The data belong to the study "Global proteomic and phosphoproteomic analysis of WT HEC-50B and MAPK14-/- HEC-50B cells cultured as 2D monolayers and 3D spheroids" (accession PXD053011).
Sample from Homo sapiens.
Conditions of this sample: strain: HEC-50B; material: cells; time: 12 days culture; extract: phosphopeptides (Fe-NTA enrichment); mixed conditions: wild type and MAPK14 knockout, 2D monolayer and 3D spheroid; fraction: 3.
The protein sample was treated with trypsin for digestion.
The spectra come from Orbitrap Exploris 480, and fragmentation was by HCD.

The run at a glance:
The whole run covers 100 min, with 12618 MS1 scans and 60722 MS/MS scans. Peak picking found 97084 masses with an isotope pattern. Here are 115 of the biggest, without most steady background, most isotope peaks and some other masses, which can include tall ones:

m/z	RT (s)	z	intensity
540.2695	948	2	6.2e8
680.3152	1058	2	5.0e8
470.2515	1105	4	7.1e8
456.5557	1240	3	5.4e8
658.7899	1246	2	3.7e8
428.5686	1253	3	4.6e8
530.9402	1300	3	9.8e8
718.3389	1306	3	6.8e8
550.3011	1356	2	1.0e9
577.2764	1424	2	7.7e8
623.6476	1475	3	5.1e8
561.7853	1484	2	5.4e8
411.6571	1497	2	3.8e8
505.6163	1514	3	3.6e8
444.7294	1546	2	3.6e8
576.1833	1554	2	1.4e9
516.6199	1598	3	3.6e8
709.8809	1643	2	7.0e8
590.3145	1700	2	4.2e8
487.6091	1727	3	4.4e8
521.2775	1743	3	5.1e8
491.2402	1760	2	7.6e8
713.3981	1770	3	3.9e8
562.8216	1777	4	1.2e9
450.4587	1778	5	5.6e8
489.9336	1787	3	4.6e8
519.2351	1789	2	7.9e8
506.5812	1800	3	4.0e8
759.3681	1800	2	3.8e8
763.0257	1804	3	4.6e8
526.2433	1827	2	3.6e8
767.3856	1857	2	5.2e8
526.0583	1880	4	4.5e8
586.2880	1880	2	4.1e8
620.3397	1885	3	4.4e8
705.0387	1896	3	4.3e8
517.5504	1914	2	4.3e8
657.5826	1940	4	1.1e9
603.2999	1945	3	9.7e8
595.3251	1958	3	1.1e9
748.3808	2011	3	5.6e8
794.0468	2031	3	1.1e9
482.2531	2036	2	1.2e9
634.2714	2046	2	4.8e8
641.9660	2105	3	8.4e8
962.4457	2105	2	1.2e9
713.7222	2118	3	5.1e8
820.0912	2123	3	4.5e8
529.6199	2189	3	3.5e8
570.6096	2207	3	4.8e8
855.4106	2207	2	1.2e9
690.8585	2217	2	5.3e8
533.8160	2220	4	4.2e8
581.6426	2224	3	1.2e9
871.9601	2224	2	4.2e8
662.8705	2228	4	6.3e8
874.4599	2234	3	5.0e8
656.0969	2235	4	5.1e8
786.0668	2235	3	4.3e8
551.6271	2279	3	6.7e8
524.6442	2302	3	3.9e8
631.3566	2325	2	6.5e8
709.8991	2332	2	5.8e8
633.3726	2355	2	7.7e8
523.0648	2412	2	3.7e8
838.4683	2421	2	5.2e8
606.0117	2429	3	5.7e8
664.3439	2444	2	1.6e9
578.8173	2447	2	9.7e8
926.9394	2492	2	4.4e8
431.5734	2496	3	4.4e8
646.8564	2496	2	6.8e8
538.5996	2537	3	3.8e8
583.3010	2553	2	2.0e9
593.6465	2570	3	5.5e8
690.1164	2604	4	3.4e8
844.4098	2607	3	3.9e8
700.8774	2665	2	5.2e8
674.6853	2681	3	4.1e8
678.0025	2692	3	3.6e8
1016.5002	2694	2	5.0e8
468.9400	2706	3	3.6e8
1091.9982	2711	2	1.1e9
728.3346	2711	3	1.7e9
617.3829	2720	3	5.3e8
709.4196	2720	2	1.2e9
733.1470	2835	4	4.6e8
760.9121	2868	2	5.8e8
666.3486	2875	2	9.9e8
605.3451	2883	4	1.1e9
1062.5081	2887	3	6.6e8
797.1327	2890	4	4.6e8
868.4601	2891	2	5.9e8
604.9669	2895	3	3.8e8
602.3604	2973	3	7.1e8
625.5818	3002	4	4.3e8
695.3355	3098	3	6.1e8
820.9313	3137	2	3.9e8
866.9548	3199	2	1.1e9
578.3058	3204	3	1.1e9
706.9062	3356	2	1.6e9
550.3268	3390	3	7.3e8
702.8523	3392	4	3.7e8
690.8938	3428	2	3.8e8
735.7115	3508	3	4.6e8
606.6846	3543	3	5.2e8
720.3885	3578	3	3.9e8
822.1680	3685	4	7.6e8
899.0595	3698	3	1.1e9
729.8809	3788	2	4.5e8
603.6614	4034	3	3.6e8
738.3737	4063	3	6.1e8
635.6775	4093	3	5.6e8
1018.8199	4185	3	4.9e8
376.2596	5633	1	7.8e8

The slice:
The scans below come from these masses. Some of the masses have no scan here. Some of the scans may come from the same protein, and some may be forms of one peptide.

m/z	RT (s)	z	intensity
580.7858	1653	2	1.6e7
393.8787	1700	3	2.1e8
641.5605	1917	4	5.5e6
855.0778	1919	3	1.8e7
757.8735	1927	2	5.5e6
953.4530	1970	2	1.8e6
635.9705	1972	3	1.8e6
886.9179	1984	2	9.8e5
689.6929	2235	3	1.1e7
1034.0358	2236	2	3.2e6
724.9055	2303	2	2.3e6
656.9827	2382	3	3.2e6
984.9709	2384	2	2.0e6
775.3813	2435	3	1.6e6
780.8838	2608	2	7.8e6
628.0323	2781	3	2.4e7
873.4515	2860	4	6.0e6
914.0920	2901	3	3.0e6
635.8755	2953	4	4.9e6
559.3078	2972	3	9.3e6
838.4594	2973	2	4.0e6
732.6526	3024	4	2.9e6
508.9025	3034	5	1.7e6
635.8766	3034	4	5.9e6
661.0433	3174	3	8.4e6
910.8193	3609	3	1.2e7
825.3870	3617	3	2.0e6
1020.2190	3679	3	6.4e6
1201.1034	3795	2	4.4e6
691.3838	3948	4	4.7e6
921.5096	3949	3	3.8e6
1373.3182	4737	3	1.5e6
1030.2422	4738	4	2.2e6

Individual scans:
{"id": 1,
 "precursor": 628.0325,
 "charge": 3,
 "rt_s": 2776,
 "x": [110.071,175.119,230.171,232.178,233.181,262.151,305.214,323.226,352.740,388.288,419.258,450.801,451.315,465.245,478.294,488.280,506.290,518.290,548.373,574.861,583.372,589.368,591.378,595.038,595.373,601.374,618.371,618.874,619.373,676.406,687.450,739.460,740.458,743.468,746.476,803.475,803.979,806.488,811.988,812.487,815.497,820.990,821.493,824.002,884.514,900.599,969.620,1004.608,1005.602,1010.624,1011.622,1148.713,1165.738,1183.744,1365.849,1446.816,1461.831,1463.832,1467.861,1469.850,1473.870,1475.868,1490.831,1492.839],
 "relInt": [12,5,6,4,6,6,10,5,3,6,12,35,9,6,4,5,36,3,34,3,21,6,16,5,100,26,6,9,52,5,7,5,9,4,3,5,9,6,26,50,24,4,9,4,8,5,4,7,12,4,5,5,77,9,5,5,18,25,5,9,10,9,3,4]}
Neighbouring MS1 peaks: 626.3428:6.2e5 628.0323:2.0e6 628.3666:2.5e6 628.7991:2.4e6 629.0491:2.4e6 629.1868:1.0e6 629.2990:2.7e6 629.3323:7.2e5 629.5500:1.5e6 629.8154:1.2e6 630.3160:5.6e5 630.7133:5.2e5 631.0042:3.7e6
Peptide call: [+304.2071]-NSIPVS[+79.9663]PVRPK[+304.2071] - 99%
Source protein: SH3 and PX domain-containing protein 2A (SH3PXD2A, Q5TCZ1)
Matched peaks: 305.214 is cleaved tag; 352.740 is y3^2+; 419.258 is b1; 450.801 is y5^2+; 451.315 is y1; 478.294 is a2; 488.280 is b2-H2O; 506.290 is b2; 548.373 is y2; 583.372 is y8-H3PO4^2+; 591.378 is a3; 595.373 is p-H3PO4^3+; 618.874 is b9-H3PO4^2+; 619.373 is b3; 687.450 is y3-NH3; 815.497 is b5; 884.514 is b6-H3PO4; 900.599 is y5; 969.620 is y6-H3PO4; 1165.738 is y8-H3PO4; 1365.849 is y10-H3PO4; 1446.816 is y10-NH3; 1463.832 is y10

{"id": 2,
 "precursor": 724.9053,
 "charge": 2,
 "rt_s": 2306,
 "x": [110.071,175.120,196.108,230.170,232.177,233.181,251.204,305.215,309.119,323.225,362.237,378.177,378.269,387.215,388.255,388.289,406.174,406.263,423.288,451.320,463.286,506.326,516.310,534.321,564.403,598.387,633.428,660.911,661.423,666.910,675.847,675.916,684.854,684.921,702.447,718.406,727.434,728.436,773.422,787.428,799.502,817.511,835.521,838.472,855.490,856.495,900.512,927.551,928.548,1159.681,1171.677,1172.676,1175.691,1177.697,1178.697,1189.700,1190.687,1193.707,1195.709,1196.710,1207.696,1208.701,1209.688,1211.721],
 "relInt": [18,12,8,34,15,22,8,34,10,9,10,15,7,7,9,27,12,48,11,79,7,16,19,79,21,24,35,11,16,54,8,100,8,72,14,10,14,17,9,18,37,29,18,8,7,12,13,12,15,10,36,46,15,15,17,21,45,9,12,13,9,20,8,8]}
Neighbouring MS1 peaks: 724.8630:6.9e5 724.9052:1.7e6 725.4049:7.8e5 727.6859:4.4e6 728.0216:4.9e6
Peptide call: [+304.2071]-TQPSS[+79.9663]LK[+304.2071] - 98%
Source protein: Sprouty-related, EVH1 domain-containing protein 1 (SPRED1, Q7Z699)
Matched peaks: 305.215 is cleaved tag; 378.269 is a1; 406.263 is b1; 451.320 is y1; 506.326 is a2; 516.310 is b2-H2O; 534.321 is b2; 564.403 is y2; 633.428 is y3-H3PO4; 675.916 is p-H3PO4^2+; 718.406 is b4; 787.428 is b5-H3PO4; 817.511 is y5-H3PO4; 900.512 is b6-H3PO4

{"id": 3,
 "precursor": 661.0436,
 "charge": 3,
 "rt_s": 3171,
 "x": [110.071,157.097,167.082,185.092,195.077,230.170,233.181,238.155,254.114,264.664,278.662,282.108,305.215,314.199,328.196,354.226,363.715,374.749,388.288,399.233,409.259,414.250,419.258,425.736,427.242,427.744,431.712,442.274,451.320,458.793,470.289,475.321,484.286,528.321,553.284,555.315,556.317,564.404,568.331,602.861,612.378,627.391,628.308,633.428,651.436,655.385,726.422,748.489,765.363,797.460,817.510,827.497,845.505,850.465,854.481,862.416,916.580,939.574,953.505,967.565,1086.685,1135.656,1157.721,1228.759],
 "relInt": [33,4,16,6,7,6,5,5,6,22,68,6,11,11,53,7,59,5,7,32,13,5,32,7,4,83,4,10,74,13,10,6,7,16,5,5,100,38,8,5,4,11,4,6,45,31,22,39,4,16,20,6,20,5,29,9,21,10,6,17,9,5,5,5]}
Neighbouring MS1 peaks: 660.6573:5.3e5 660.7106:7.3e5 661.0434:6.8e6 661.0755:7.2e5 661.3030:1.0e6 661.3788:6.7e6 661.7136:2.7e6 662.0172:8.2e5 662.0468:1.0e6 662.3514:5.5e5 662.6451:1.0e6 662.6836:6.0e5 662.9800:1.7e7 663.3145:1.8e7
Peptide call: [+304.2071]-NHVAAGLVS[+79.9663]PSLK[+304.2071] - 99%
Source protein: Serine/arginine-rich splicing factor 11 (SRSF11, Q05519)
Matched peaks: 110.071 is imm H; 157.097 is internal PS-CO; 167.082 is internal PS-H2O; 185.092 is internal PS; 278.662 is b2^2+; 305.215 is cleaved tag; 328.196 is b3^2+; 363.715 is b4^2+; 374.749 is y4^2+; 399.233 is b5^2+; 409.259 is y5-H3PO4^2+; 419.258 is b1; 427.744 is b6^2+; 451.320 is y1; 458.793 is y6-H3PO4^2+; 484.286 is b7^2+; 528.321 is a2; 555.315 is y7-H2O^2+; 556.317 is b2; 564.404 is y2; 568.331 is b9-H3PO4^2+; 627.391 is a3; 633.428 is y3-H2O; 651.436 is y3; 655.385 is b3; 726.422 is b4; 748.489 is y4; 797.460 is b5; 817.510 is y5-H3PO4; 854.481 is b6; 916.580 is y6-H3PO4; 939.574 is a7; 967.565 is b7; 1086.685 is y8-H3PO4; 1135.656 is b9-H3PO4; 1157.721 is y9-H3PO4; 1228.759 is y10-H3PO4

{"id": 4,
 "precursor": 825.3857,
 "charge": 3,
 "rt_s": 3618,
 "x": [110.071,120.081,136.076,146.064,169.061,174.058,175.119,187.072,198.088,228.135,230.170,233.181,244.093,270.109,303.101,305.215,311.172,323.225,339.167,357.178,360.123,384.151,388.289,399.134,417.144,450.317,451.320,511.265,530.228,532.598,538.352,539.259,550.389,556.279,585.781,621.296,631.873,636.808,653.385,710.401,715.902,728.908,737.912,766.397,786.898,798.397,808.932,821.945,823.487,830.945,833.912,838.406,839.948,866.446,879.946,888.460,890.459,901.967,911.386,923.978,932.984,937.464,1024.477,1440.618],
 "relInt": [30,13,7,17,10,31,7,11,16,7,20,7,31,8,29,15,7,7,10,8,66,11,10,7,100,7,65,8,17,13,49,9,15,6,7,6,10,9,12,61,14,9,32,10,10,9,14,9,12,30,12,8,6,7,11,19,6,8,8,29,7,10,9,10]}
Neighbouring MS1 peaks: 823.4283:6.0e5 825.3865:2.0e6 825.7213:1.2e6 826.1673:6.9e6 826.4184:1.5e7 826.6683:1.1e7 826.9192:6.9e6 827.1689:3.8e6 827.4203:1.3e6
Peptide call: [+42.0106]-MEGGLADGEPDRTS[+79.9663]LLGDSK[+304.2071] - 55% or [+42.0106]-MEGGLADGEPDRT[+79.9663]SLLGDSK[+304.2071] - 45%
The site of the modification is ambiguous.
Source protein: Oxysterol-binding protein-related protein 8 (OSBPL8, Q9BZF1)
Matched peaks, assuming the first: 146.064 is a1; 169.061 is internal EG-H2O; 174.058 is b1; 187.072 is internal EG; 228.135 is internal GGL; 244.093 is internal EGG; 303.101 is b2; 305.215 is cleaved tag; 357.178 is internal EGGL; 360.123 is b3; 399.134 is b4-H2O; 417.144 is b4; 451.320 is y1; 530.228 is b5; 538.352 is y2; 631.873 is y9-H3PO4^2+; 653.385 is y3; 710.401 is y4; 737.912 is y11-H3PO4^2+; 786.898 is y11^2+; 823.487 is y5; 830.945 is y13-H3PO4^2+; 888.460 is y14-H3PO4^2+; 911.386 is b17^2+; 923.978 is y15-H3PO4^2+; 1440.618 is b14-H3PO4

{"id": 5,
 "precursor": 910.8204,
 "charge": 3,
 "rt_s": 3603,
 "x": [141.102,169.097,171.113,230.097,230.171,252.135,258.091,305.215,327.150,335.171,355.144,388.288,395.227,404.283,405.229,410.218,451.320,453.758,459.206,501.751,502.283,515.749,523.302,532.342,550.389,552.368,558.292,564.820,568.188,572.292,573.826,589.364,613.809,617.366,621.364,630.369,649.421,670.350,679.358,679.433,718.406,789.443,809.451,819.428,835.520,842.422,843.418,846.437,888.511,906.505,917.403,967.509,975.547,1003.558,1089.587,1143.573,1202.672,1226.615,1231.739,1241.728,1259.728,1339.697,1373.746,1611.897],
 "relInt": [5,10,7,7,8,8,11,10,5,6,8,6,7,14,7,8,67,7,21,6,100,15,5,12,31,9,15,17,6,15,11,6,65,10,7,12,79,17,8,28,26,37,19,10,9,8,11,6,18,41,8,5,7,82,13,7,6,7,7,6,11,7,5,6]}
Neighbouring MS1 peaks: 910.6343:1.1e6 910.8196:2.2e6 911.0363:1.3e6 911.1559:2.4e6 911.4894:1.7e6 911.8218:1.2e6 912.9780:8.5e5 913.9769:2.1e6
Peptide call: [+304.2071]-RSS[+79.9663]SDLITLPATTPPC[+57.0215]PTK[+304.2071] - 45% or [+304.2071]-RS[+79.9663]SSDLITLPATTPPC[+57.0215]PTK[+304.2071] - 35% or [+304.2071]-RSSS[+79.9663]DLITLPATTPPC[+57.0215]PTK[+304.2071] - 20%
The site of the modification is ambiguous.
Source protein: SH3 and PX domain-containing protein 2A (SH3PXD2A, Q5TCZ1)
Matched peaks, assuming the first: 141.102 is internal PA-CO; 169.097 is internal PA; 230.097 is internal PC[+57.0215]-CO; 258.091 is internal PC[+57.0215]; 305.215 is cleaved tag; 355.144 is internal PPC[+57.0215]; 405.229 is y4^2+; 410.218 is b5-H3PO4^2+; 451.320 is y1; 453.758 is y5^2+; 459.206 is b5^2+; 502.283 is y6^2+; 515.749 is b6^2+; 523.302 is b7-H3PO4^2+; 552.368 is y2; 572.292 is b7^2+; 573.826 is b8-H3PO4^2+; 613.809 is b8-H2O^2+; 617.366 is b3-H3PO4; 630.369 is b9-H3PO4^2+; 649.421 is y3; 670.350 is b9-H2O^2+; 679.358 is b9^2+; 809.451 is y4; 819.428 is b5-H3PO4; 906.505 is y5; 917.403 is b5; 1003.558 is y6; 1143.573 is b7; 1226.615 is b8-H2O; 1259.728 is b9-H3PO4; 1339.697 is b9-H2O; 1373.746 is y10

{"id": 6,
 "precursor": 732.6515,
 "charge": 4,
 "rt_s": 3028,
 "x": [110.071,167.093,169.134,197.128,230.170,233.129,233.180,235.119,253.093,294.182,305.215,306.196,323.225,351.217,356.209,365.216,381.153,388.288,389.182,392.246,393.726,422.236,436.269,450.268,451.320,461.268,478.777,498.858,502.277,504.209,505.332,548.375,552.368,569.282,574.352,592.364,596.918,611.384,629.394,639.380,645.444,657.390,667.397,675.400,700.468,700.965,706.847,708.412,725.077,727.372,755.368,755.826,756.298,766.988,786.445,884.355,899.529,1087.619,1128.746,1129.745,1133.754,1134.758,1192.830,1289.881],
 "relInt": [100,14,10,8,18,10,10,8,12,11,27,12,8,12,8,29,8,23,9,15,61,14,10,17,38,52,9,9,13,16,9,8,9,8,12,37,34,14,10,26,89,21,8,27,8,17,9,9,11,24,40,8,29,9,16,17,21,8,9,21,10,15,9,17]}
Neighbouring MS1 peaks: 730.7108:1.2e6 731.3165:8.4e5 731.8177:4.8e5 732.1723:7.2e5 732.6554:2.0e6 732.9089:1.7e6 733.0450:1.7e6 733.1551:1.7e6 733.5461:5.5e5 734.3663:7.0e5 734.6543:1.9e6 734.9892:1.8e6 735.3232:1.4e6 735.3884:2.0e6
Peptide call: [+304.2071]-SS[+79.9663]PVPYQDHDQPPVLK[+304.2071]K[+304.2071] - 98%
Source protein: Histone-lysine N-methyltransferase, H3 lysine-79 specific (DOT1L, Q8TEK3)
Matched peaks: 110.071 is imm H; 294.182 is internal PVP; 305.215 is cleaved tag; 381.153 is internal QDH; 389.182 is internal PYQ; 392.246 is b1; 451.320 is y1; 461.268 is b2-H3PO4; 498.858 is y3^2+; 504.209 is internal PYQD; 596.918 is y5^2+; 645.444 is y6^2+; 657.390 is b4-H3PO4; 700.965 is y7-NH3^2+; 706.847 is b10-H3PO4^2+; 725.077 is y13^3+; 727.372 is a4; 755.368 is b4; 755.826 is b10^2+; 756.298 is internal PYQDHD; 766.988 is y8^2+; 1192.830 is y5; 1289.881 is y6

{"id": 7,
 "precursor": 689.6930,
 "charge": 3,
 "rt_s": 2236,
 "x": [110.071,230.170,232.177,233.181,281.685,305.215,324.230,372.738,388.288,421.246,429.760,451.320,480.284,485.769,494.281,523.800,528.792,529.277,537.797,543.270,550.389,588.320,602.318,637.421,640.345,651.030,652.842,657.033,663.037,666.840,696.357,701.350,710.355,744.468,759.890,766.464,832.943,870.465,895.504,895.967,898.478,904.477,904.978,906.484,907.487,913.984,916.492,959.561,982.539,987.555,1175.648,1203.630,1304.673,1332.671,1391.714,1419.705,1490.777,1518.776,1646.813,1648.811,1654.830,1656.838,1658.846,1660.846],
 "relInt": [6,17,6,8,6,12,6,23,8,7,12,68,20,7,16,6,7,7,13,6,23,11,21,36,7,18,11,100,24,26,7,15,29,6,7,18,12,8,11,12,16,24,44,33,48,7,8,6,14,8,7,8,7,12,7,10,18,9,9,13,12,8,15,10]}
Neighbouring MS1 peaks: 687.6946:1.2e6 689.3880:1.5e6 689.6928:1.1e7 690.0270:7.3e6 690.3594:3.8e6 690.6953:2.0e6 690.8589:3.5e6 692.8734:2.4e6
Peptide call: [+304.2071]-RTLS[+79.9663]NESEESVK[+304.2071] - 98%
Source protein: Lysine-specific demethylase 2B (KDM2B, Q8NHM5)
Matched peaks: 281.685 is b2^2+; 305.215 is cleaved tag; 372.738 is b4-H3PO4^2+; 429.760 is b5-H3PO4^2+; 451.320 is y1; 494.281 is b6-H3PO4^2+; 537.797 is b7-H3PO4^2+; 543.270 is b6^2+; 550.389 is y2; 602.318 is b8-H3PO4^2+; 637.421 is y3; 657.033 is p-H3PO4^3+; 666.840 is b9-H3PO4^2+; 710.355 is b10-H3PO4^2+; 744.468 is b4-H3PO4; 759.890 is b11-H3PO4^2+; 766.464 is y4; 895.504 is y5; 982.539 is y6; 987.555 is b6-H3PO4; 1203.630 is b8-H3PO4; 1332.671 is b9-H3PO4; 1419.705 is b10-H3PO4; 1518.776 is b11-H3PO4

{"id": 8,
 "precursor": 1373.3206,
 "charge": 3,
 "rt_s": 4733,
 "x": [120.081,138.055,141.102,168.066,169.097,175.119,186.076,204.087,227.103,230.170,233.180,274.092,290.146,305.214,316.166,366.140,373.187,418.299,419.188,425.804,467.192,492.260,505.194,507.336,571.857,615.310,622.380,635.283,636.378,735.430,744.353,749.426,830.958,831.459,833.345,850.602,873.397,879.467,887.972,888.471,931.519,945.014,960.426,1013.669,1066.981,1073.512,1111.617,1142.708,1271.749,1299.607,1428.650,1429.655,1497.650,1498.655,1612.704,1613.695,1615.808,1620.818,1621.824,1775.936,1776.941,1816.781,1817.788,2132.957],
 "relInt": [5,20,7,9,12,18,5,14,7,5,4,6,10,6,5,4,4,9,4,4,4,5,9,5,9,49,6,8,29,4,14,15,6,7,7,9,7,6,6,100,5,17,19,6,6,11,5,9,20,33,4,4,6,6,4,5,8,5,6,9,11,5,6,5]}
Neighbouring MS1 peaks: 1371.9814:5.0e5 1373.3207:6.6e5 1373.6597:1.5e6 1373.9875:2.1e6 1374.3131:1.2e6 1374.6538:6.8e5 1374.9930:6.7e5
Peptide call: [+304.2071]-LK[+304.2071]YEEPEYDIPAFGFDS[+79.9663]EPELSEEPVEDR - 99%
Source protein: SH3 and PX domain-containing protein 2A (SH3PXD2A, Q5TCZ1)
Matched peaks: 120.081 is imm F; 141.102 is internal PA-CO; 169.097 is internal PA; 175.119 is y1; 227.103 is internal EP; 290.146 is y2; 305.214 is cleaved tag; 316.166 is internal PAF; 373.187 is internal PAFG; 418.299 is b1; 419.188 is y3; 425.804 is b2^2+; 467.192 is internal FGFD; 505.194 is internal PEYD; 507.336 is b3^2+; 571.857 is b4^2+; 615.310 is y5; 635.283 is internal PAFGFD; 636.378 is b5^2+; 744.353 is y6; 749.426 is b7^2+; 830.958 is b8^2+; 831.459 is b8^2+ iso1; 850.602 is b2; 873.397 is y7; 879.467 is b9-H2O^2+; 888.471 is b9^2+; 945.014 is b10^2+; 960.426 is y8; 1013.669 is b3; 1073.512 is y9; 1142.708 is b4; 1271.749 is b5; 1299.607 is y11; 1428.650 is y12; 1429.655 is y12 iso1; 1612.704 is y14-H3PO4; 1613.695 is y14-H3PO4 iso1; 1775.936 is b9; 1776.941 is b9 iso1; 1816.781 is y16-H3PO4; 1817.788 is y16-H3PO4 iso1

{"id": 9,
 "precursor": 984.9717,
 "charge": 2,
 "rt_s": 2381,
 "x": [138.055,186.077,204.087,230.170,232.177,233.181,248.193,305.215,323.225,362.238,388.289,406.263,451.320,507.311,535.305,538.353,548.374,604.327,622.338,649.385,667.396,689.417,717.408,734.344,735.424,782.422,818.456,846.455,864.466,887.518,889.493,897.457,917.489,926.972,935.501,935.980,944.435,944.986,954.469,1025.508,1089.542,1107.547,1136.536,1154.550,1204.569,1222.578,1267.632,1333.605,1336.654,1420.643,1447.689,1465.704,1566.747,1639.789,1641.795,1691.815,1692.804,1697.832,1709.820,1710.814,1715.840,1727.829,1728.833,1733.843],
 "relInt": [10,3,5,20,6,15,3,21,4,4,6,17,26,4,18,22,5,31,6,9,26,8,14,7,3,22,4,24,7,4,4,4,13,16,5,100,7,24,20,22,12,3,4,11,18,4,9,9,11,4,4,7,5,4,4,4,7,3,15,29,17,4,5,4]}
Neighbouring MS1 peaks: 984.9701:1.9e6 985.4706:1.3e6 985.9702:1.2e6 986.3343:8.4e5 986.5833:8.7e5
Peptide call: [+304.2071]-TES[+79.9663]LEAGDDESK[+304.2071] - 99%
Source protein: Isoform 2 of Zinc finger CCCH domain-containing protein 13 (ZC3H13, Q5T200-2)
Matched peaks: 305.215 is cleaved tag; 406.263 is b1; 451.320 is y1; 507.311 is a2; 535.305 is b2; 538.353 is y2; 604.327 is b3-H3PO4; 649.385 is y3-H2O; 667.396 is y3; 717.408 is b4-H3PO4; 782.422 is y4; 846.455 is b5-H3PO4; 897.457 is y5; 917.489 is b6-H3PO4; 935.980 is p-H3PO4^2+; 944.435 is b5; 954.469 is y6; 1025.508 is y7; 1089.542 is b8-H3PO4; 1136.536 is y8-H2O; 1154.550 is y8; 1204.569 is b9-H3PO4; 1267.632 is y9; 1333.605 is b10-H3PO4; 1336.654 is y10-H3PO4; 1420.643 is b11-H3PO4; 1465.704 is y11-H3PO4

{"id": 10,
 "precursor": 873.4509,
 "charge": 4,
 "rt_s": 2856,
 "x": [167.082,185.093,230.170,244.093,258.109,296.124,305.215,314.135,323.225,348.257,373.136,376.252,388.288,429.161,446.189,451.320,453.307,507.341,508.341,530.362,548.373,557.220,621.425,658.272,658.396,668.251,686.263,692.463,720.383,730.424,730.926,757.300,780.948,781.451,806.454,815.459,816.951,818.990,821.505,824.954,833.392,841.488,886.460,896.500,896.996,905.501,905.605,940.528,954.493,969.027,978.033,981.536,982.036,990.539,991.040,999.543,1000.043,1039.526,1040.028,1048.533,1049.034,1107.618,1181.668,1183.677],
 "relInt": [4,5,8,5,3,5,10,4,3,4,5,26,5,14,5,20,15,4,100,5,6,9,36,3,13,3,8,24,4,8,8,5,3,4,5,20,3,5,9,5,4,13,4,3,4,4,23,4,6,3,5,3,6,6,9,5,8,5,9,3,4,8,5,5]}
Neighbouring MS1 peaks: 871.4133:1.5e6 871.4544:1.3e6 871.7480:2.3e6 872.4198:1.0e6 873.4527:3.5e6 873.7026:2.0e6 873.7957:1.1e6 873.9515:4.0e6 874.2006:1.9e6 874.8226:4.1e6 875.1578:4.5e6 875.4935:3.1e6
Peptide call: [+304.2071]-APK[+304.2071]PPTDGSTS[+79.9663]PTSTPSEDQEALGK[+304.2071] - 75% or [+304.2071]-APK[+304.2071]PPTDGSTSPTST[+79.9663]PSEDQEALGK[+304.2071] - 5% or other - 20%
The site of the modification is ambiguous.
Source protein: Lysine-specific demethylase 2B (KDM2B, Q8NHM5), if the peptide is right
Matched peaks, assuming the first: 167.082 is internal PS-H2O; 185.093 is internal PS; 244.093 is internal DQ; 258.109 is internal QE; 296.124 is internal PTD-H2O; 305.215 is cleaved tag; 314.135 is internal PTD; 348.257 is a1; 373.136 is internal EDQ; 376.252 is b1; 429.161 is internal PSED; 451.320 is y1; 453.307 is b3^2+; 508.341 is y2; 530.362 is internal PK[+304.2071]; 557.220 is internal PSEDQ; 621.425 is y3; 658.396 is b7^2+; 686.263 is internal PSEDQE; 692.463 is y4; 730.424 is b9^2+; 730.926 is b9^2+ iso1; 780.948 is b10^2+; 781.451 is b10^2+ iso1; 815.459 is b11-H3PO4^2+; 821.505 is y5; 905.605 is b3; 954.493 is b13-H2O^2+; 1048.533 is b15-H2O^2+; 1049.034 is b15-H2O^2+ iso1

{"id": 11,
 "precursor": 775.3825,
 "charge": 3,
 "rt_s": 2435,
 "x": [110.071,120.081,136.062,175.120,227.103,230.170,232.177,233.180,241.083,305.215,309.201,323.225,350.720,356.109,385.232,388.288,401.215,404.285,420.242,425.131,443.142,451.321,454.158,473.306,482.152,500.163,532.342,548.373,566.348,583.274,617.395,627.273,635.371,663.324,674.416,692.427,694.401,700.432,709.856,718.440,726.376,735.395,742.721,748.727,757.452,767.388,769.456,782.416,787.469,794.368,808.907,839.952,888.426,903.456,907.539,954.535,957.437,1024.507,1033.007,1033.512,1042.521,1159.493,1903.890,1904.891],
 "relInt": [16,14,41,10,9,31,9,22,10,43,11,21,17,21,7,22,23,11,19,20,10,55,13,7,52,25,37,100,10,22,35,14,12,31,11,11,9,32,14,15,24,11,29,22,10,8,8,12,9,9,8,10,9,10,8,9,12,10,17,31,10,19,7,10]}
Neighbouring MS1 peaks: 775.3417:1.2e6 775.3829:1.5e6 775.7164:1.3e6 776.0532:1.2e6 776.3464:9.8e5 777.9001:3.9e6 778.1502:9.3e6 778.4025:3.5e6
Peptide call: [+304.2071]-DQDMYSDK[+304.2071]S[+79.9663]DK[+304.2071] - 85% or [+304.2071]-DQDMYS[+79.9663]DK[+304.2071]SDK[+304.2071] - 10%
The site of the modification is ambiguous.
Source protein: Oxysterol-binding protein-related protein 8 (OSBPL8, Q9BZF1)
Matched peaks, assuming the first: 305.215 is cleaved tag; 420.242 is b1; 451.321 is y1; 566.348 is y2; 635.371 is y3-H3PO4; 663.324 is b3; 742.721 is p-H3PO4^3+; 782.416 is y8-H3PO4^2+; 794.368 is b4; 888.426 is b10-H3PO4^2+; 957.437 is b5; 1159.493 is b7; 1904.891 is y10

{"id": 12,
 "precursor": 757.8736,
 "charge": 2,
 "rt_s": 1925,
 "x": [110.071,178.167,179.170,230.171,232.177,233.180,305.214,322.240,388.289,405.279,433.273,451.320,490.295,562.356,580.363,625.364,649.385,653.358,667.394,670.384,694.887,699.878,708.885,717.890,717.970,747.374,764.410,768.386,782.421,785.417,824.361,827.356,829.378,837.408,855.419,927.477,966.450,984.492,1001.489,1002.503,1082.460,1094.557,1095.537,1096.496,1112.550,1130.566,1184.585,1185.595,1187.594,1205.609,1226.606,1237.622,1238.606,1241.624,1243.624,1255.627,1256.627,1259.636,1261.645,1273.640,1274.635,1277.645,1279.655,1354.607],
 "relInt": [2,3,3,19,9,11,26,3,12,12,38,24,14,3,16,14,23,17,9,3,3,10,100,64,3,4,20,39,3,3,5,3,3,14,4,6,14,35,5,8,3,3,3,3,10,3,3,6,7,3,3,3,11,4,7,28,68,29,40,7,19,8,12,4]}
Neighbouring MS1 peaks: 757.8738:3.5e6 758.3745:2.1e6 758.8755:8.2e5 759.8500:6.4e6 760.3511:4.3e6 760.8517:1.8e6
Peptide call: [+304.2071]-QGYDS[+79.9663]EK[+304.2071] - 99%
Source protein: Serine/arginine-rich splicing factor 11 (SRSF11, Q05519)
Matched peaks: 305.214 is cleaved tag; 405.279 is a1; 433.273 is b1; 451.320 is y1; 490.295 is b2; 562.356 is y2-H2O; 580.363 is y2; 625.364 is a3; 649.385 is y3-H3PO4; 653.358 is b3; 708.885 is p-H3PO4^2+; 764.410 is y4-H3PO4; 768.386 is b4; 837.408 is b5-H3PO4; 927.477 is y5-H3PO4; 966.450 is b6-H3PO4; 984.492 is y6-H3PO4

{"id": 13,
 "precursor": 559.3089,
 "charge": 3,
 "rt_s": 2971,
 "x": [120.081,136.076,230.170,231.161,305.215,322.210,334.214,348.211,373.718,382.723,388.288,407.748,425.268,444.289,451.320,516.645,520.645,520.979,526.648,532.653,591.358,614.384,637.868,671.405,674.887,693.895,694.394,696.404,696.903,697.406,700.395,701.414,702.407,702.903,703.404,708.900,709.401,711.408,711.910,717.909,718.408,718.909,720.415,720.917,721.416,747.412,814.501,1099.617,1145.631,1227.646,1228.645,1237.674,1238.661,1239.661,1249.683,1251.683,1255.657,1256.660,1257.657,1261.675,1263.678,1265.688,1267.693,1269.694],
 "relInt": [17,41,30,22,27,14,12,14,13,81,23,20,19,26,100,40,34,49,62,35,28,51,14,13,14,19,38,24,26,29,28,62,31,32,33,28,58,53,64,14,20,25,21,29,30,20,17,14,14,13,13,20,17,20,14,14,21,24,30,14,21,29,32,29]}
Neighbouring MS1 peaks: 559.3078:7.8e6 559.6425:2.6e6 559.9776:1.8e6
Peptide call: [+304.2071]-RFSS[+79.9663]LSYK[+304.2071] - 90% or [+304.2071]-RFS[+79.9663]SLSYK[+304.2071] - 5%
The site of the modification is ambiguous.
Source protein: Phosphoprotein associated with glycosphingolipid-enriched microdomains 1 (PAG1, Q9NWQ8)
Matched peaks, assuming the first: 120.081 is imm F; 136.076 is imm Y; 231.161 is b1^2+; 305.215 is cleaved tag; 348.211 is b3^2+; 382.723 is b4-H3PO4^2+; 451.320 is y1; 526.648 is p-H3PO4^3+; 591.358 is b2-NH3; 614.384 is y2; 701.414 is y3; 814.501 is y4

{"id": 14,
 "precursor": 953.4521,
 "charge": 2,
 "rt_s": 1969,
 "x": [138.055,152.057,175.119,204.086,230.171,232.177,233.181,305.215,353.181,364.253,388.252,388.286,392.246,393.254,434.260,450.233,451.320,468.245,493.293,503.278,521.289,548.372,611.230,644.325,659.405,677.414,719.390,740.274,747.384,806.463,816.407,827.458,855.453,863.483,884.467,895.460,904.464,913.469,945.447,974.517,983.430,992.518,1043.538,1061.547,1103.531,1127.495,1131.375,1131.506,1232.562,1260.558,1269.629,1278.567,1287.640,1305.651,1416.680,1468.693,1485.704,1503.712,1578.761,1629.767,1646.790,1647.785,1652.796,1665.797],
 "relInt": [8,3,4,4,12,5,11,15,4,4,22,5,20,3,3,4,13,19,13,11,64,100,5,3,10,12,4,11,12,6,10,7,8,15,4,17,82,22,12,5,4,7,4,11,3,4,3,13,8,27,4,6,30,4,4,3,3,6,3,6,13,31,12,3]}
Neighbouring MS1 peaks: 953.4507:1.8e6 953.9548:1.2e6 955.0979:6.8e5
Peptide call: [+304.2071]-SEPES[+79.9663]EGEEPK[+304.2071] - 99%
Source protein: Lysine-specific demethylase 2B (KDM2B, Q8NHM5)
Matched peaks: 305.215 is cleaved tag; 364.253 is a1; 392.246 is b1; 451.320 is y1; 493.293 is a2; 503.278 is b2-H2O; 521.289 is b2; 548.372 is y2; 644.325 is y9-H3PO4^2+; 659.405 is y3-H2O; 677.414 is y3; 719.390 is a4; 747.384 is b4; 806.463 is y4; 816.407 is b5-H3PO4; 863.483 is y5; 904.464 is p-H3PO4^2+; 945.447 is b6-H3PO4; 974.517 is y6-H2O; 992.518 is y6; 1061.547 is y7-H3PO4; 1131.506 is b8-H3PO4; 1260.558 is b9-H3PO4; 1287.640 is y9-H3PO4; 1416.680 is y10-H3PO4

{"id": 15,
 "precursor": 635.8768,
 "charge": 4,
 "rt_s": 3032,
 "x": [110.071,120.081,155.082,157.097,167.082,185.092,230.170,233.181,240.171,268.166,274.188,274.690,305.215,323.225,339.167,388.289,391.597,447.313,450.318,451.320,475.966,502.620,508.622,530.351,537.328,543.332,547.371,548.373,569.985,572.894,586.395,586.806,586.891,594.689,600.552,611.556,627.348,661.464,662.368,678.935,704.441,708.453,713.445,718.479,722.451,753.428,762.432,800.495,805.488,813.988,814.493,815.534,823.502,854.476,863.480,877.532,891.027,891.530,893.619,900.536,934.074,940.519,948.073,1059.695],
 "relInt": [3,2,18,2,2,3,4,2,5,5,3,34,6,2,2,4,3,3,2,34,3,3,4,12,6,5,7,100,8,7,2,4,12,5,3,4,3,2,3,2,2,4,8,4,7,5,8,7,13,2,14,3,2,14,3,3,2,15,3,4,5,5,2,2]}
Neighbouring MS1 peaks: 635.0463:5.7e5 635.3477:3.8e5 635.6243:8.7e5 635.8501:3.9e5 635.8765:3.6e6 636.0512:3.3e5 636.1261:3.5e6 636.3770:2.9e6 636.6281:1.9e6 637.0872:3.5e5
Peptide call: [+304.2071]-K[+304.2071]RPS[+79.9663]LPSSPSPGLPK[+304.2071] - 99%
Source protein: Transforming growth factor beta-1-induced transcript 1 protein (TGFB1I1, O43294)
Matched peaks: 155.082 is internal PG; 157.097 is internal PS-CO; 167.082 is internal PS-H2O; 185.092 is internal PS; 268.166 is internal PGL; 274.690 is y2^2+; 305.215 is cleaved tag; 339.167 is internal PSPG; 447.313 is b2^2+; 451.320 is y1; 530.351 is b4-H3PO4^2+; 548.373 is y2; 586.891 is b5-H3PO4^2+; 627.348 is b12^3+; 661.464 is y3; 678.935 is b7-H3PO4^2+; 718.479 is y4; 722.451 is b8-H3PO4^2+; 762.432 is b8-H2O^2+; 814.493 is b10-H3PO4^2+; 815.534 is y5; 854.476 is b10-H2O^2+; 863.480 is b10^2+; 891.530 is b12-H3PO4^2+; 893.619 is b2; 940.519 is b12^2+; 948.073 is b13-H3PO4^2+; 1059.695 is b4-H3PO4

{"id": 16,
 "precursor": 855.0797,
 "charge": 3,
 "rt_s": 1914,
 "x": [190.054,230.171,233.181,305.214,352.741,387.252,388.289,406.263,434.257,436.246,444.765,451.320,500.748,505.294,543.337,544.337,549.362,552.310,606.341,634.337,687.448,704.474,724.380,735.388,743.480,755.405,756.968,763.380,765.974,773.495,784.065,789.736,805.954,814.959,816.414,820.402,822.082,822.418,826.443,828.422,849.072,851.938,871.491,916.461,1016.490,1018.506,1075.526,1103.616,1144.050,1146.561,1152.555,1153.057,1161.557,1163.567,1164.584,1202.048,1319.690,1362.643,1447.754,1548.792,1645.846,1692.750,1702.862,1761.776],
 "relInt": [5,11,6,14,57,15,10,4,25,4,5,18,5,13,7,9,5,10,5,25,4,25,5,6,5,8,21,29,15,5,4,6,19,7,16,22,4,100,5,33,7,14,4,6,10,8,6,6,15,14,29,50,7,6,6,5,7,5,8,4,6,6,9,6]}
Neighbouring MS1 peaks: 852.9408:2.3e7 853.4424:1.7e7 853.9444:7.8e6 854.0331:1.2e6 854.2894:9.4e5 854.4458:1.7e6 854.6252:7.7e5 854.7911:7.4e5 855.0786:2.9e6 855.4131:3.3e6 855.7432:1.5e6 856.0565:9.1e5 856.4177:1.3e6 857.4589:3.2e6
Peptide call: [+304.2071]-EAEEGPTGASESQDS[+79.9663]PRK[+304.2071] - 99%
Source protein: SH3 and PX domain-containing protein 2A (SH3PXD2A, Q5TCZ1)
Matched peaks: 305.214 is cleaved tag; 352.741 is y3^2+; 387.252 is y4-H3PO4^2+; 406.263 is a1; 434.257 is b1; 444.765 is y5-H3PO4^2+; 451.320 is y1; 505.294 is b2; 552.310 is y7-H3PO4^2+; 606.341 is a3; 634.337 is b3; 687.448 is y3-NH3; 704.474 is y3; 724.380 is y11-H3PO4^2+; 735.388 is a4; 763.380 is b4; 773.495 is y4-H3PO4; 820.402 is b5; 822.418 is p-H3PO4^3+; 849.072 is p-H2O^3+; 851.938 is y14-H3PO4^2+; 916.461 is y15-H3PO4^2+; 1016.490 is y17-H3PO4^2+; 1018.506 is b7; 1075.526 is b8; 1103.616 is y7-H3PO4; 1146.561 is b9; 1319.690 is y9-H3PO4; 1362.643 is b11; 1447.754 is y11-H3PO4; 1548.792 is y12-H3PO4; 1645.846 is y13-H3PO4; 1692.750 is b14; 1702.862 is y14-H3PO4; 1761.776 is b15-H3PO4

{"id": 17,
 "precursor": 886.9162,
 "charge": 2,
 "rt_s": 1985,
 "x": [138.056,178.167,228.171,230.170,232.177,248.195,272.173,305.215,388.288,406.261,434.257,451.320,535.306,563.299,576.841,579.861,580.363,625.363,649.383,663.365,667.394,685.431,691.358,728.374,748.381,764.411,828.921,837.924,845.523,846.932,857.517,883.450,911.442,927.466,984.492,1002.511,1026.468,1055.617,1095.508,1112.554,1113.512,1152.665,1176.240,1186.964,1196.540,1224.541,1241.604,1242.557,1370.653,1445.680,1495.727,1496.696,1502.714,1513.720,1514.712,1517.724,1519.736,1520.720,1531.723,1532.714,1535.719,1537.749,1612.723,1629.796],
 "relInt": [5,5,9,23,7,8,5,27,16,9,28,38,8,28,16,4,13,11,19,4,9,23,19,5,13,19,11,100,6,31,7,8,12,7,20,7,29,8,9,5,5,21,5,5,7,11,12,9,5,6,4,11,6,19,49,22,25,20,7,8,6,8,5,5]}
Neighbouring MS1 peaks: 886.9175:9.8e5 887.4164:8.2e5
Compared with scan 12, the neutral mass is about 258.09 Da heavier. Shared peaks include scan 12's y1 and y2. Moved by the same mass: scan 12's b1 to 691.358 (b3 here), b2 to 748.381 (b4 here), b3 to 911.442 (b5 here), b4 to 1026.468 (b6 here).
Peptide call: [+304.2071]-EEQGYDS[+79.9663]EK[+304.2071] - 99%
Source protein: Serine/arginine-rich splicing factor 11 (SRSF11, Q05519)
Matched peaks: 305.215 is cleaved tag; 406.261 is a1; 434.257 is b1; 451.320 is y1; 535.306 is a2; 563.299 is b2; 580.363 is y2; 649.383 is y3-H3PO4; 663.365 is a3; 691.358 is b3; 748.381 is b4; 764.411 is y4-H3PO4; 837.924 is p-H3PO4^2+; 883.450 is a5; 911.442 is b5; 927.466 is y5-H3PO4; 984.492 is y6-H3PO4; 1026.468 is b6; 1112.554 is y7-H3PO4; 1224.541 is b8-H3PO4; 1241.604 is y8-H3PO4

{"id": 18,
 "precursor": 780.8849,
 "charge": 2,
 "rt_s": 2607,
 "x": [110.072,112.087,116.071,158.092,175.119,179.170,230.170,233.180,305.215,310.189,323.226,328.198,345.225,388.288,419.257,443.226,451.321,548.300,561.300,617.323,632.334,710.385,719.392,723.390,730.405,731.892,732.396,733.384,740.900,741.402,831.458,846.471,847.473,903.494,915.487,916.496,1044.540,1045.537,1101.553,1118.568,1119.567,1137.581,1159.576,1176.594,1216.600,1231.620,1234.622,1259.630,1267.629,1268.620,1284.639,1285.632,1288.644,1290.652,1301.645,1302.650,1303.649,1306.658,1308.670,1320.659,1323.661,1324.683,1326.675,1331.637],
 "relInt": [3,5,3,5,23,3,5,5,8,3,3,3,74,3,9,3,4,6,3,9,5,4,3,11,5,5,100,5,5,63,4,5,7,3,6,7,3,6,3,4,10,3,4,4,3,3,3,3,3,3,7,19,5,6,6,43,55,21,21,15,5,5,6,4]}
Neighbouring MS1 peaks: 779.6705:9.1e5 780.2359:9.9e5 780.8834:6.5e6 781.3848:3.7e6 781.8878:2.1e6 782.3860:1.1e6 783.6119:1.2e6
Peptide call: [+304.2071]-NES[+79.9663]LTATDGLR - 99%
Source protein: SH3 and PX domain-containing protein 2A (SH3PXD2A, Q5TCZ1)
Matched peaks: 112.087 is imm R-NH3; 158.092 is y1-NH3; 175.119 is y1; 305.215 is cleaved tag; 328.198 is y3-NH3; 345.225 is y3; 419.257 is b1; 443.226 is y4-NH3; 548.300 is b2; 561.300 is y5; 617.323 is b3-H3PO4; 632.334 is y6; 730.405 is b4-H3PO4; 731.892 is p-H3PO4^2+; 733.384 is y7; 831.458 is b5-H3PO4; 846.471 is y8; 915.487 is y9-H3PO4; 916.496 is y9-H3PO4 iso1; 1044.540 is y10-H3PO4; 1118.568 is b8-H3PO4

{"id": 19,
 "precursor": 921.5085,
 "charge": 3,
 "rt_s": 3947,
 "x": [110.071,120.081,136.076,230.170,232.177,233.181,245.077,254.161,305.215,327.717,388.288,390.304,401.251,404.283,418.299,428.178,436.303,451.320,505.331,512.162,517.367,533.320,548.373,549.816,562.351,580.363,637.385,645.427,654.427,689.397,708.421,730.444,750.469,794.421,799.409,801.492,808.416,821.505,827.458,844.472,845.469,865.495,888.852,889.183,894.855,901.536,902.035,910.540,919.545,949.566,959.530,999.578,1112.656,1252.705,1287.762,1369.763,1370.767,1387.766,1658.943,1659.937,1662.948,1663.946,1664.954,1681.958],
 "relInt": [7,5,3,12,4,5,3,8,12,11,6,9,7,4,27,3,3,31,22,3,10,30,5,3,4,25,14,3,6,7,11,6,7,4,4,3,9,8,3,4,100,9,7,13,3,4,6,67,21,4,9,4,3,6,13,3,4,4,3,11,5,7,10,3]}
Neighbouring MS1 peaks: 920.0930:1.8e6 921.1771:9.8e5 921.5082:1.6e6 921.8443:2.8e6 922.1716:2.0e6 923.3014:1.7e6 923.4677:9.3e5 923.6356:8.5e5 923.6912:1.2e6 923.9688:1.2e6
Peptide call: [+304.2071]-LSPQDPRPLS[+79.9663]PGALQLAGEK[+304.2071] - 99%
Source protein: Histone-lysine N-methyltransferase, H3 lysine-79 specific (DOT1L, Q8TEK3)
Matched peaks: 254.161 is internal PR; 305.215 is cleaved tag; 390.304 is a1; 418.299 is b1; 428.178 is internal SPQD; 451.320 is y1; 505.331 is b2; 549.816 is b7^2+; 562.351 is y2-H2O; 580.363 is y2; 637.385 is y3; 689.397 is b10-H3PO4^2+; 708.421 is y4; 730.444 is b4; 821.505 is y5; 827.458 is b5-H2O; 845.469 is b5; 888.852 is p-H3PO4^3+; 889.183 is p-H3PO4^3+ iso1; 910.540 is y15-H3PO4^2+; 949.566 is y6; 959.530 is y15^2+; 1287.762 is y10

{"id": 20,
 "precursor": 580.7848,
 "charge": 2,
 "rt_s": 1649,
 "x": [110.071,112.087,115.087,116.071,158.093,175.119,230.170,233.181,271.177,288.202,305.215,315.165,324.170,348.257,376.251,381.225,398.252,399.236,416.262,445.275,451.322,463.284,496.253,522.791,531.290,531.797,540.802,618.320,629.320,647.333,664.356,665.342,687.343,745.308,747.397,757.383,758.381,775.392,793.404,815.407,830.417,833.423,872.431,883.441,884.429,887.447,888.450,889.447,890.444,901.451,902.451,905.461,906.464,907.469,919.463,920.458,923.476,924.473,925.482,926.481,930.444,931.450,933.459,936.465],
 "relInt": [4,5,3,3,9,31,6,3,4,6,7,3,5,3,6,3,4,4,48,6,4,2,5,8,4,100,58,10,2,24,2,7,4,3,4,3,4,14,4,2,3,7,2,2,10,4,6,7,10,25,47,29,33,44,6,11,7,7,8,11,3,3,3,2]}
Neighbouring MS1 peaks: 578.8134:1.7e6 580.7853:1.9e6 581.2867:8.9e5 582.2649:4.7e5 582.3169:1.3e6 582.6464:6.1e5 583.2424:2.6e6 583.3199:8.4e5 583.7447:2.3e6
Peptide call: [+304.2071]-S[+79.9663]ASDAGIR - 80% or [+304.2071]-SAS[+79.9663]DAGIR - 15% or [+304.2071]-AS[+79.9663]SDAGIR - 5%
Source protein: SH3 and PX domain-containing protein 2A (SH3PXD2A, Q5TCZ1)
Matched peaks, assuming the first: 112.087 is imm R-NH3; 158.093 is y1-NH3; 175.119 is y1; 271.177 is y2-NH3; 288.202 is y2; 305.215 is cleaved tag; 398.252 is y4-H2O; 399.236 is y4-NH3; 416.262 is y4; 445.275 is b2-H3PO4; 531.290 is y5; 531.797 is p-H3PO4^2+; 618.320 is y6; 647.333 is b4-H3PO4; 745.308 is b4; 775.392 is b6-H3PO4

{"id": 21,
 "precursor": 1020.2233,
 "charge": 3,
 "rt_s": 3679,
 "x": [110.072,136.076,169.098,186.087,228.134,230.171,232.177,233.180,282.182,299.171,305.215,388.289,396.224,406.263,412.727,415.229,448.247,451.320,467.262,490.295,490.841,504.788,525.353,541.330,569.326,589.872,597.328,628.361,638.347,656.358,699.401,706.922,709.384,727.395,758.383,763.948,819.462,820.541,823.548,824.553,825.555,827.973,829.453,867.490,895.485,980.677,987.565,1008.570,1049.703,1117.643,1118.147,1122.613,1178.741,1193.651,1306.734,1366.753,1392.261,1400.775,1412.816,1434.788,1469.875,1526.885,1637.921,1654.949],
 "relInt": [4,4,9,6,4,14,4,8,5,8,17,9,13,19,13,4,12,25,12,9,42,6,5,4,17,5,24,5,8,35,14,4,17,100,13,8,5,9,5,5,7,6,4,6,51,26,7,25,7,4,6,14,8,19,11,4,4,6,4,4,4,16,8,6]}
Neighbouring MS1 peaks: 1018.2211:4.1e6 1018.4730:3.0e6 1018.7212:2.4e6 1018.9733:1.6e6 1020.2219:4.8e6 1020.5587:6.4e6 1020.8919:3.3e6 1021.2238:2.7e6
Peptide call: [+304.2071]-TYSAPAINAIQGGSFES[+79.9663]PK[+304.2071]K[+304.2071] - 99%
Source protein: Oxysterol-binding protein-related protein 3 (OSBPL3, Q9H4L5)
Matched peaks: 136.076 is imm Y; 169.098 is internal AP; 186.087 is internal NA; 228.134 is internal IN; 282.182 is internal PAI; 299.171 is internal AIN; 305.215 is cleaved tag; 396.224 is internal PAIN; 406.263 is b1; 451.320 is y1; 467.262 is internal PAINA; 490.841 is y3^2+; 525.353 is y4-H3PO4^2+; 541.330 is a2; 569.326 is b2; 589.872 is y5-H3PO4^2+; 628.361 is a3; 638.347 is b3-H2O; 656.358 is b3; 699.401 is a4; 706.922 is y7-H3PO4^2+; 709.384 is b4-H2O; 727.395 is b4; 763.948 is y9-H3PO4^2+; 827.973 is y10-H3PO4^2+; 867.490 is a6; 895.485 is b6; 980.677 is y3; 987.565 is p-H3PO4^3+; 1008.570 is b7; 1049.703 is y4-H3PO4; 1117.643 is y16-H3PO4^2+; 1118.147 is y16-H3PO4^2+ iso1; 1122.613 is b8; 1178.741 is y5-H3PO4; 1193.651 is b9; 1306.734 is b10; 1434.788 is b11; 1469.875 is y8-H3PO4; 1526.885 is y9-H3PO4; 1654.949 is y10-H3PO4

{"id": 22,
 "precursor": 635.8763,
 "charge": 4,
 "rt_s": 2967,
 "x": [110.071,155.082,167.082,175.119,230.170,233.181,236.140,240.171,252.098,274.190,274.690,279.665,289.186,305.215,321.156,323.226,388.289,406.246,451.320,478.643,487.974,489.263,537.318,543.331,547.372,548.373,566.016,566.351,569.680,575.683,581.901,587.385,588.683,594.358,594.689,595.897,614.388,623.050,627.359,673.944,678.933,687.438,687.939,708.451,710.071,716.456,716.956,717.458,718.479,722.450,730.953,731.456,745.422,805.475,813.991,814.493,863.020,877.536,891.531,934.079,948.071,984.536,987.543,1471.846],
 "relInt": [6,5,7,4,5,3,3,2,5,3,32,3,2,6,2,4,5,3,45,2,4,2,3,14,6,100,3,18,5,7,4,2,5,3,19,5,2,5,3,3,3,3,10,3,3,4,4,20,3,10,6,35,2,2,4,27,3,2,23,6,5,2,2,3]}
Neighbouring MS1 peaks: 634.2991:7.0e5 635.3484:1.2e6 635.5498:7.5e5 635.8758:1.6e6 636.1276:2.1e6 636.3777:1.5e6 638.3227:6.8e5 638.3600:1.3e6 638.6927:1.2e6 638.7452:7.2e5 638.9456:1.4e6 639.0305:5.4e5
Same precursor as scan 15. A modification may sit on another residue here, which would move the fragments between the two sites. Recurring here: scan 15's y1, y2, y2^2+ and y4.
Peptide call: [+304.2071]-K[+304.2071]RPSLPSSPS[+79.9663]PGLPK[+304.2071] - 60% or [+304.2071]-K[+304.2071]RPSLPSS[+79.9663]PSPGLPK[+304.2071] - 35%
The site of the modification is ambiguous.
Source protein: Transforming growth factor beta-1-induced transcript 1 protein (TGFB1I1, O43294)
Matched peaks, assuming the first: 155.082 is internal PG; 274.690 is y2^2+; 305.215 is cleaved tag; 451.320 is y1; 487.974 is b8^3+; 548.373 is y2; 587.385 is b5-NH3^2+; 595.897 is b5^2+; 678.933 is b7-H2O^2+; 687.939 is b7^2+; 718.479 is y4; 722.450 is b8-H2O^2+; 731.456 is b8^2+; 814.493 is b10-H3PO4^2+; 863.020 is b11-H3PO4^2+; 891.531 is b12-H3PO4^2+; 948.071 is b13-H3PO4^2+

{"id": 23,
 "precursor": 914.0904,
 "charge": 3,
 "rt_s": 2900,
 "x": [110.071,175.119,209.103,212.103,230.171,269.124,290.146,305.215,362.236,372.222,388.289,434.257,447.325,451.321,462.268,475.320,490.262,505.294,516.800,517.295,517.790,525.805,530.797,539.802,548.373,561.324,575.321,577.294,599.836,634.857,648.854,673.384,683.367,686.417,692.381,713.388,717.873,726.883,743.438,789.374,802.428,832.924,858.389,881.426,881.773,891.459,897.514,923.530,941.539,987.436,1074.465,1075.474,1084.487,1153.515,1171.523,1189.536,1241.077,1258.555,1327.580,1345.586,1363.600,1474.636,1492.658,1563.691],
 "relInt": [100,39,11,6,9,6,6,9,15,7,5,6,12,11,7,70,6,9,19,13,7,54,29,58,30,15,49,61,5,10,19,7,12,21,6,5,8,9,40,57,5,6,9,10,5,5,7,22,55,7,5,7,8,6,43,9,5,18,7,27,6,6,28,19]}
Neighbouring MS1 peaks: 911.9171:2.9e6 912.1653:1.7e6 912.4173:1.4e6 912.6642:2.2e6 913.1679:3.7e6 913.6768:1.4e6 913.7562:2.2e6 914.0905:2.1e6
Peptide call: [+304.2071]-GLPNGPTHAFSSPSES[+79.9663]PDSTVDR isolated at M+1 - 90% or [+304.2071]-GLPNGPTHAFSS[+79.9663]PSESPDSTVDR isolated at M+1 - 5%
The site of the modification is ambiguous.
Source protein: Ankyrin repeat domain-containing protein 50 (ANKRD50, Q9ULJ7)
Matched peaks, assuming the first: 110.071 is imm H; 175.119 is y1; 209.103 is internal HA; 212.103 is internal PN; 269.124 is internal PNG; 290.146 is y2; 305.215 is cleaved tag; 362.236 is b1; 447.325 is a2; 475.320 is b2; 490.262 is y4; 530.797 is b8-H2O^2+; 539.802 is b8^2+; 575.321 is b9^2+; 577.294 is y5; 648.854 is b10^2+; 683.367 is b11-H2O^2+; 686.417 is b4; 726.883 is b12-H2O^2+; 743.438 is b5; 789.374 is y7; 858.389 is y8-H3PO4; 923.530 is b7-H2O; 941.539 is b7; 987.436 is y9-H3PO4; 1074.465 is y10-H3PO4; 1075.474 is y10-H3PO4 iso1; 1171.523 is y11-H3PO4; 1258.555 is y12-H3PO4; 1345.586 is y13-H3PO4; 1492.658 is y14-H3PO4; 1563.691 is y15-H3PO4

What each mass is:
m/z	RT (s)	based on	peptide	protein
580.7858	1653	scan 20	[+304.2071]-S[+79.9663]ASDAGIR (site uncertain)	SH3PXD2A
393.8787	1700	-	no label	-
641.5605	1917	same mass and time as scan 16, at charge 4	[+304.2071]-EAEEGPTGASESQDS[+79.9663]PRK[+304.2071]	SH3PXD2A
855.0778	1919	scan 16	[+304.2071]-EAEEGPTGASESQDS[+79.9663]PRK[+304.2071]	SH3PXD2A
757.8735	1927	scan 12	[+304.2071]-QGYDS[+79.9663]EK[+304.2071]	SRSF11
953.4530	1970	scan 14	[+304.2071]-SEPES[+79.9663]EGEEPK[+304.2071]	KDM2B
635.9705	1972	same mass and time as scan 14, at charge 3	[+304.2071]-SEPES[+79.9663]EGEEPK[+304.2071]	KDM2B
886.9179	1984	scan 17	[+304.2071]-EEQGYDS[+79.9663]EK[+304.2071]	SRSF11
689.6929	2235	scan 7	[+304.2071]-RTLS[+79.9663]NESEESVK[+304.2071]	KDM2B
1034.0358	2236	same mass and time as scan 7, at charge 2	[+304.2071]-RTLS[+79.9663]NESEESVK[+304.2071]	KDM2B
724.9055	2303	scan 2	[+304.2071]-TQPSS[+79.9663]LK[+304.2071]	SPRED1
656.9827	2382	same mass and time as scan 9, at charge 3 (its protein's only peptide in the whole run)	[+304.2071]-TES[+79.9663]LEAGDDESK[+304.2071]	ZC3H13 (rests on one peptide)
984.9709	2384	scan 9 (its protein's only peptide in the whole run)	[+304.2071]-TES[+79.9663]LEAGDDESK[+304.2071]	ZC3H13 (rests on one peptide)
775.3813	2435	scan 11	[+304.2071]-DQDMYSDK[+304.2071]S[+79.9663]DK[+304.2071] (site uncertain)	OSBPL8
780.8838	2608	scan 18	[+304.2071]-NES[+79.9663]LTATDGLR	SH3PXD2A
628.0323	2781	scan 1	[+304.2071]-NSIPVS[+79.9663]PVRPK[+304.2071]	SH3PXD2A
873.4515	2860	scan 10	[+304.2071]-APK[+304.2071]PPTDGSTS[+79.9663]PTSTPSEDQEALGK[+304.2071] (uncertain)	KDM2B, if the peptide is right
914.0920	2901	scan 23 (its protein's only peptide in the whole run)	[+304.2071]-GLPNGPTHAFSSPSES[+79.9663]PDSTVDR isolated at M+1 (site uncertain)	ANKRD50 (rests on one peptide)
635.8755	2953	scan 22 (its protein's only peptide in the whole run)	[+304.2071]-K[+304.2071]RPSLPSSPS[+79.9663]PGLPK[+304.2071] (site uncertain)	TGFB1I1 (rests on one peptide)
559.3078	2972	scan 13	[+304.2071]-RFSS[+79.9663]LSYK[+304.2071] (site uncertain)	PAG1
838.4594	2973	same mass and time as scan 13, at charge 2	[+304.2071]-RFSS[+79.9663]LSYK[+304.2071] (site uncertain)	PAG1
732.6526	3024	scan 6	[+304.2071]-SS[+79.9663]PVPYQDHDQPPVLK[+304.2071]K[+304.2071]	DOT1L
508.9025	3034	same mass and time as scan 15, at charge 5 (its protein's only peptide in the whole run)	[+304.2071]-K[+304.2071]RPS[+79.9663]LPSSPSPGLPK[+304.2071]	TGFB1I1 (rests on one peptide)
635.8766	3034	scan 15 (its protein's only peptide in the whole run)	[+304.2071]-K[+304.2071]RPS[+79.9663]LPSSPSPGLPK[+304.2071]	TGFB1I1 (rests on one peptide)
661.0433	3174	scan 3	[+304.2071]-NHVAAGLVS[+79.9663]PSLK[+304.2071]	SRSF11
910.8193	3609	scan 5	[+304.2071]-RSS[+79.9663]SDLITLPATTPPC[+57.0215]PTK[+304.2071] (site uncertain)	SH3PXD2A
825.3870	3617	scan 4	[+42.0106]-MEGGLADGEPDRTS[+79.9663]LLGDSK[+304.2071] (site uncertain)	OSBPL8
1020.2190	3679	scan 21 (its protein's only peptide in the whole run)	[+304.2071]-TYSAPAINAIQGGSFES[+79.9663]PK[+304.2071]K[+304.2071]	OSBPL3 (rests on one peptide)
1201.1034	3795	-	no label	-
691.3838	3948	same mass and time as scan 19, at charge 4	[+304.2071]-LSPQDPRPLS[+79.9663]PGALQLAGEK[+304.2071]	DOT1L
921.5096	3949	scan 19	[+304.2071]-LSPQDPRPLS[+79.9663]PGALQLAGEK[+304.2071]	DOT1L
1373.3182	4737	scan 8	[+304.2071]-LK[+304.2071]YEEPEYDIPAFGFDS[+79.9663]EPELSEEPVEDR	SH3PXD2A
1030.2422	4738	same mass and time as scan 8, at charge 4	[+304.2071]-LK[+304.2071]YEEPEYDIPAFGFDS[+79.9663]EPELSEEPVEDR	SH3PXD2A

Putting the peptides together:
- Scans 1, 5, 8, 16, 18 and 20: 6 peptides of SH3 and PX domain-containing protein 2A (SH3PXD2A, Q5TCZ1). These scans cover residues 533-579, 722-729, 817-835, 1000-1010 and 1051-1061 of its 1133 residues.
- Scans 3, 12 and 17: 3 peptides of Serine/arginine-rich splicing factor 11 (SRSF11, Q05519). These scans cover residues 199-211 and 428-436 of its 484 residues.
- Scans 4 and 11: 2 peptides of Oxysterol-binding protein-related protein 8 (OSBPL8, Q9BZF1). These scans cover residues 1-20 and 323-333 of its 889 residues.
- Scans 6 and 19: 2 peptides of Histone-lysine N-methyltransferase, H3 lysine-79 specific (DOT1L, Q8TEK3). These scans cover residues 825-844 and 1152-1168 of its 1537 residues.
- Scans 7 and 14: 2 peptides of Lysine-specific demethylase 2B (KDM2B, Q8NHM5). These scans cover residues 471-482 and 975-985 of its 1336 residues. Scan 10 may belong here too.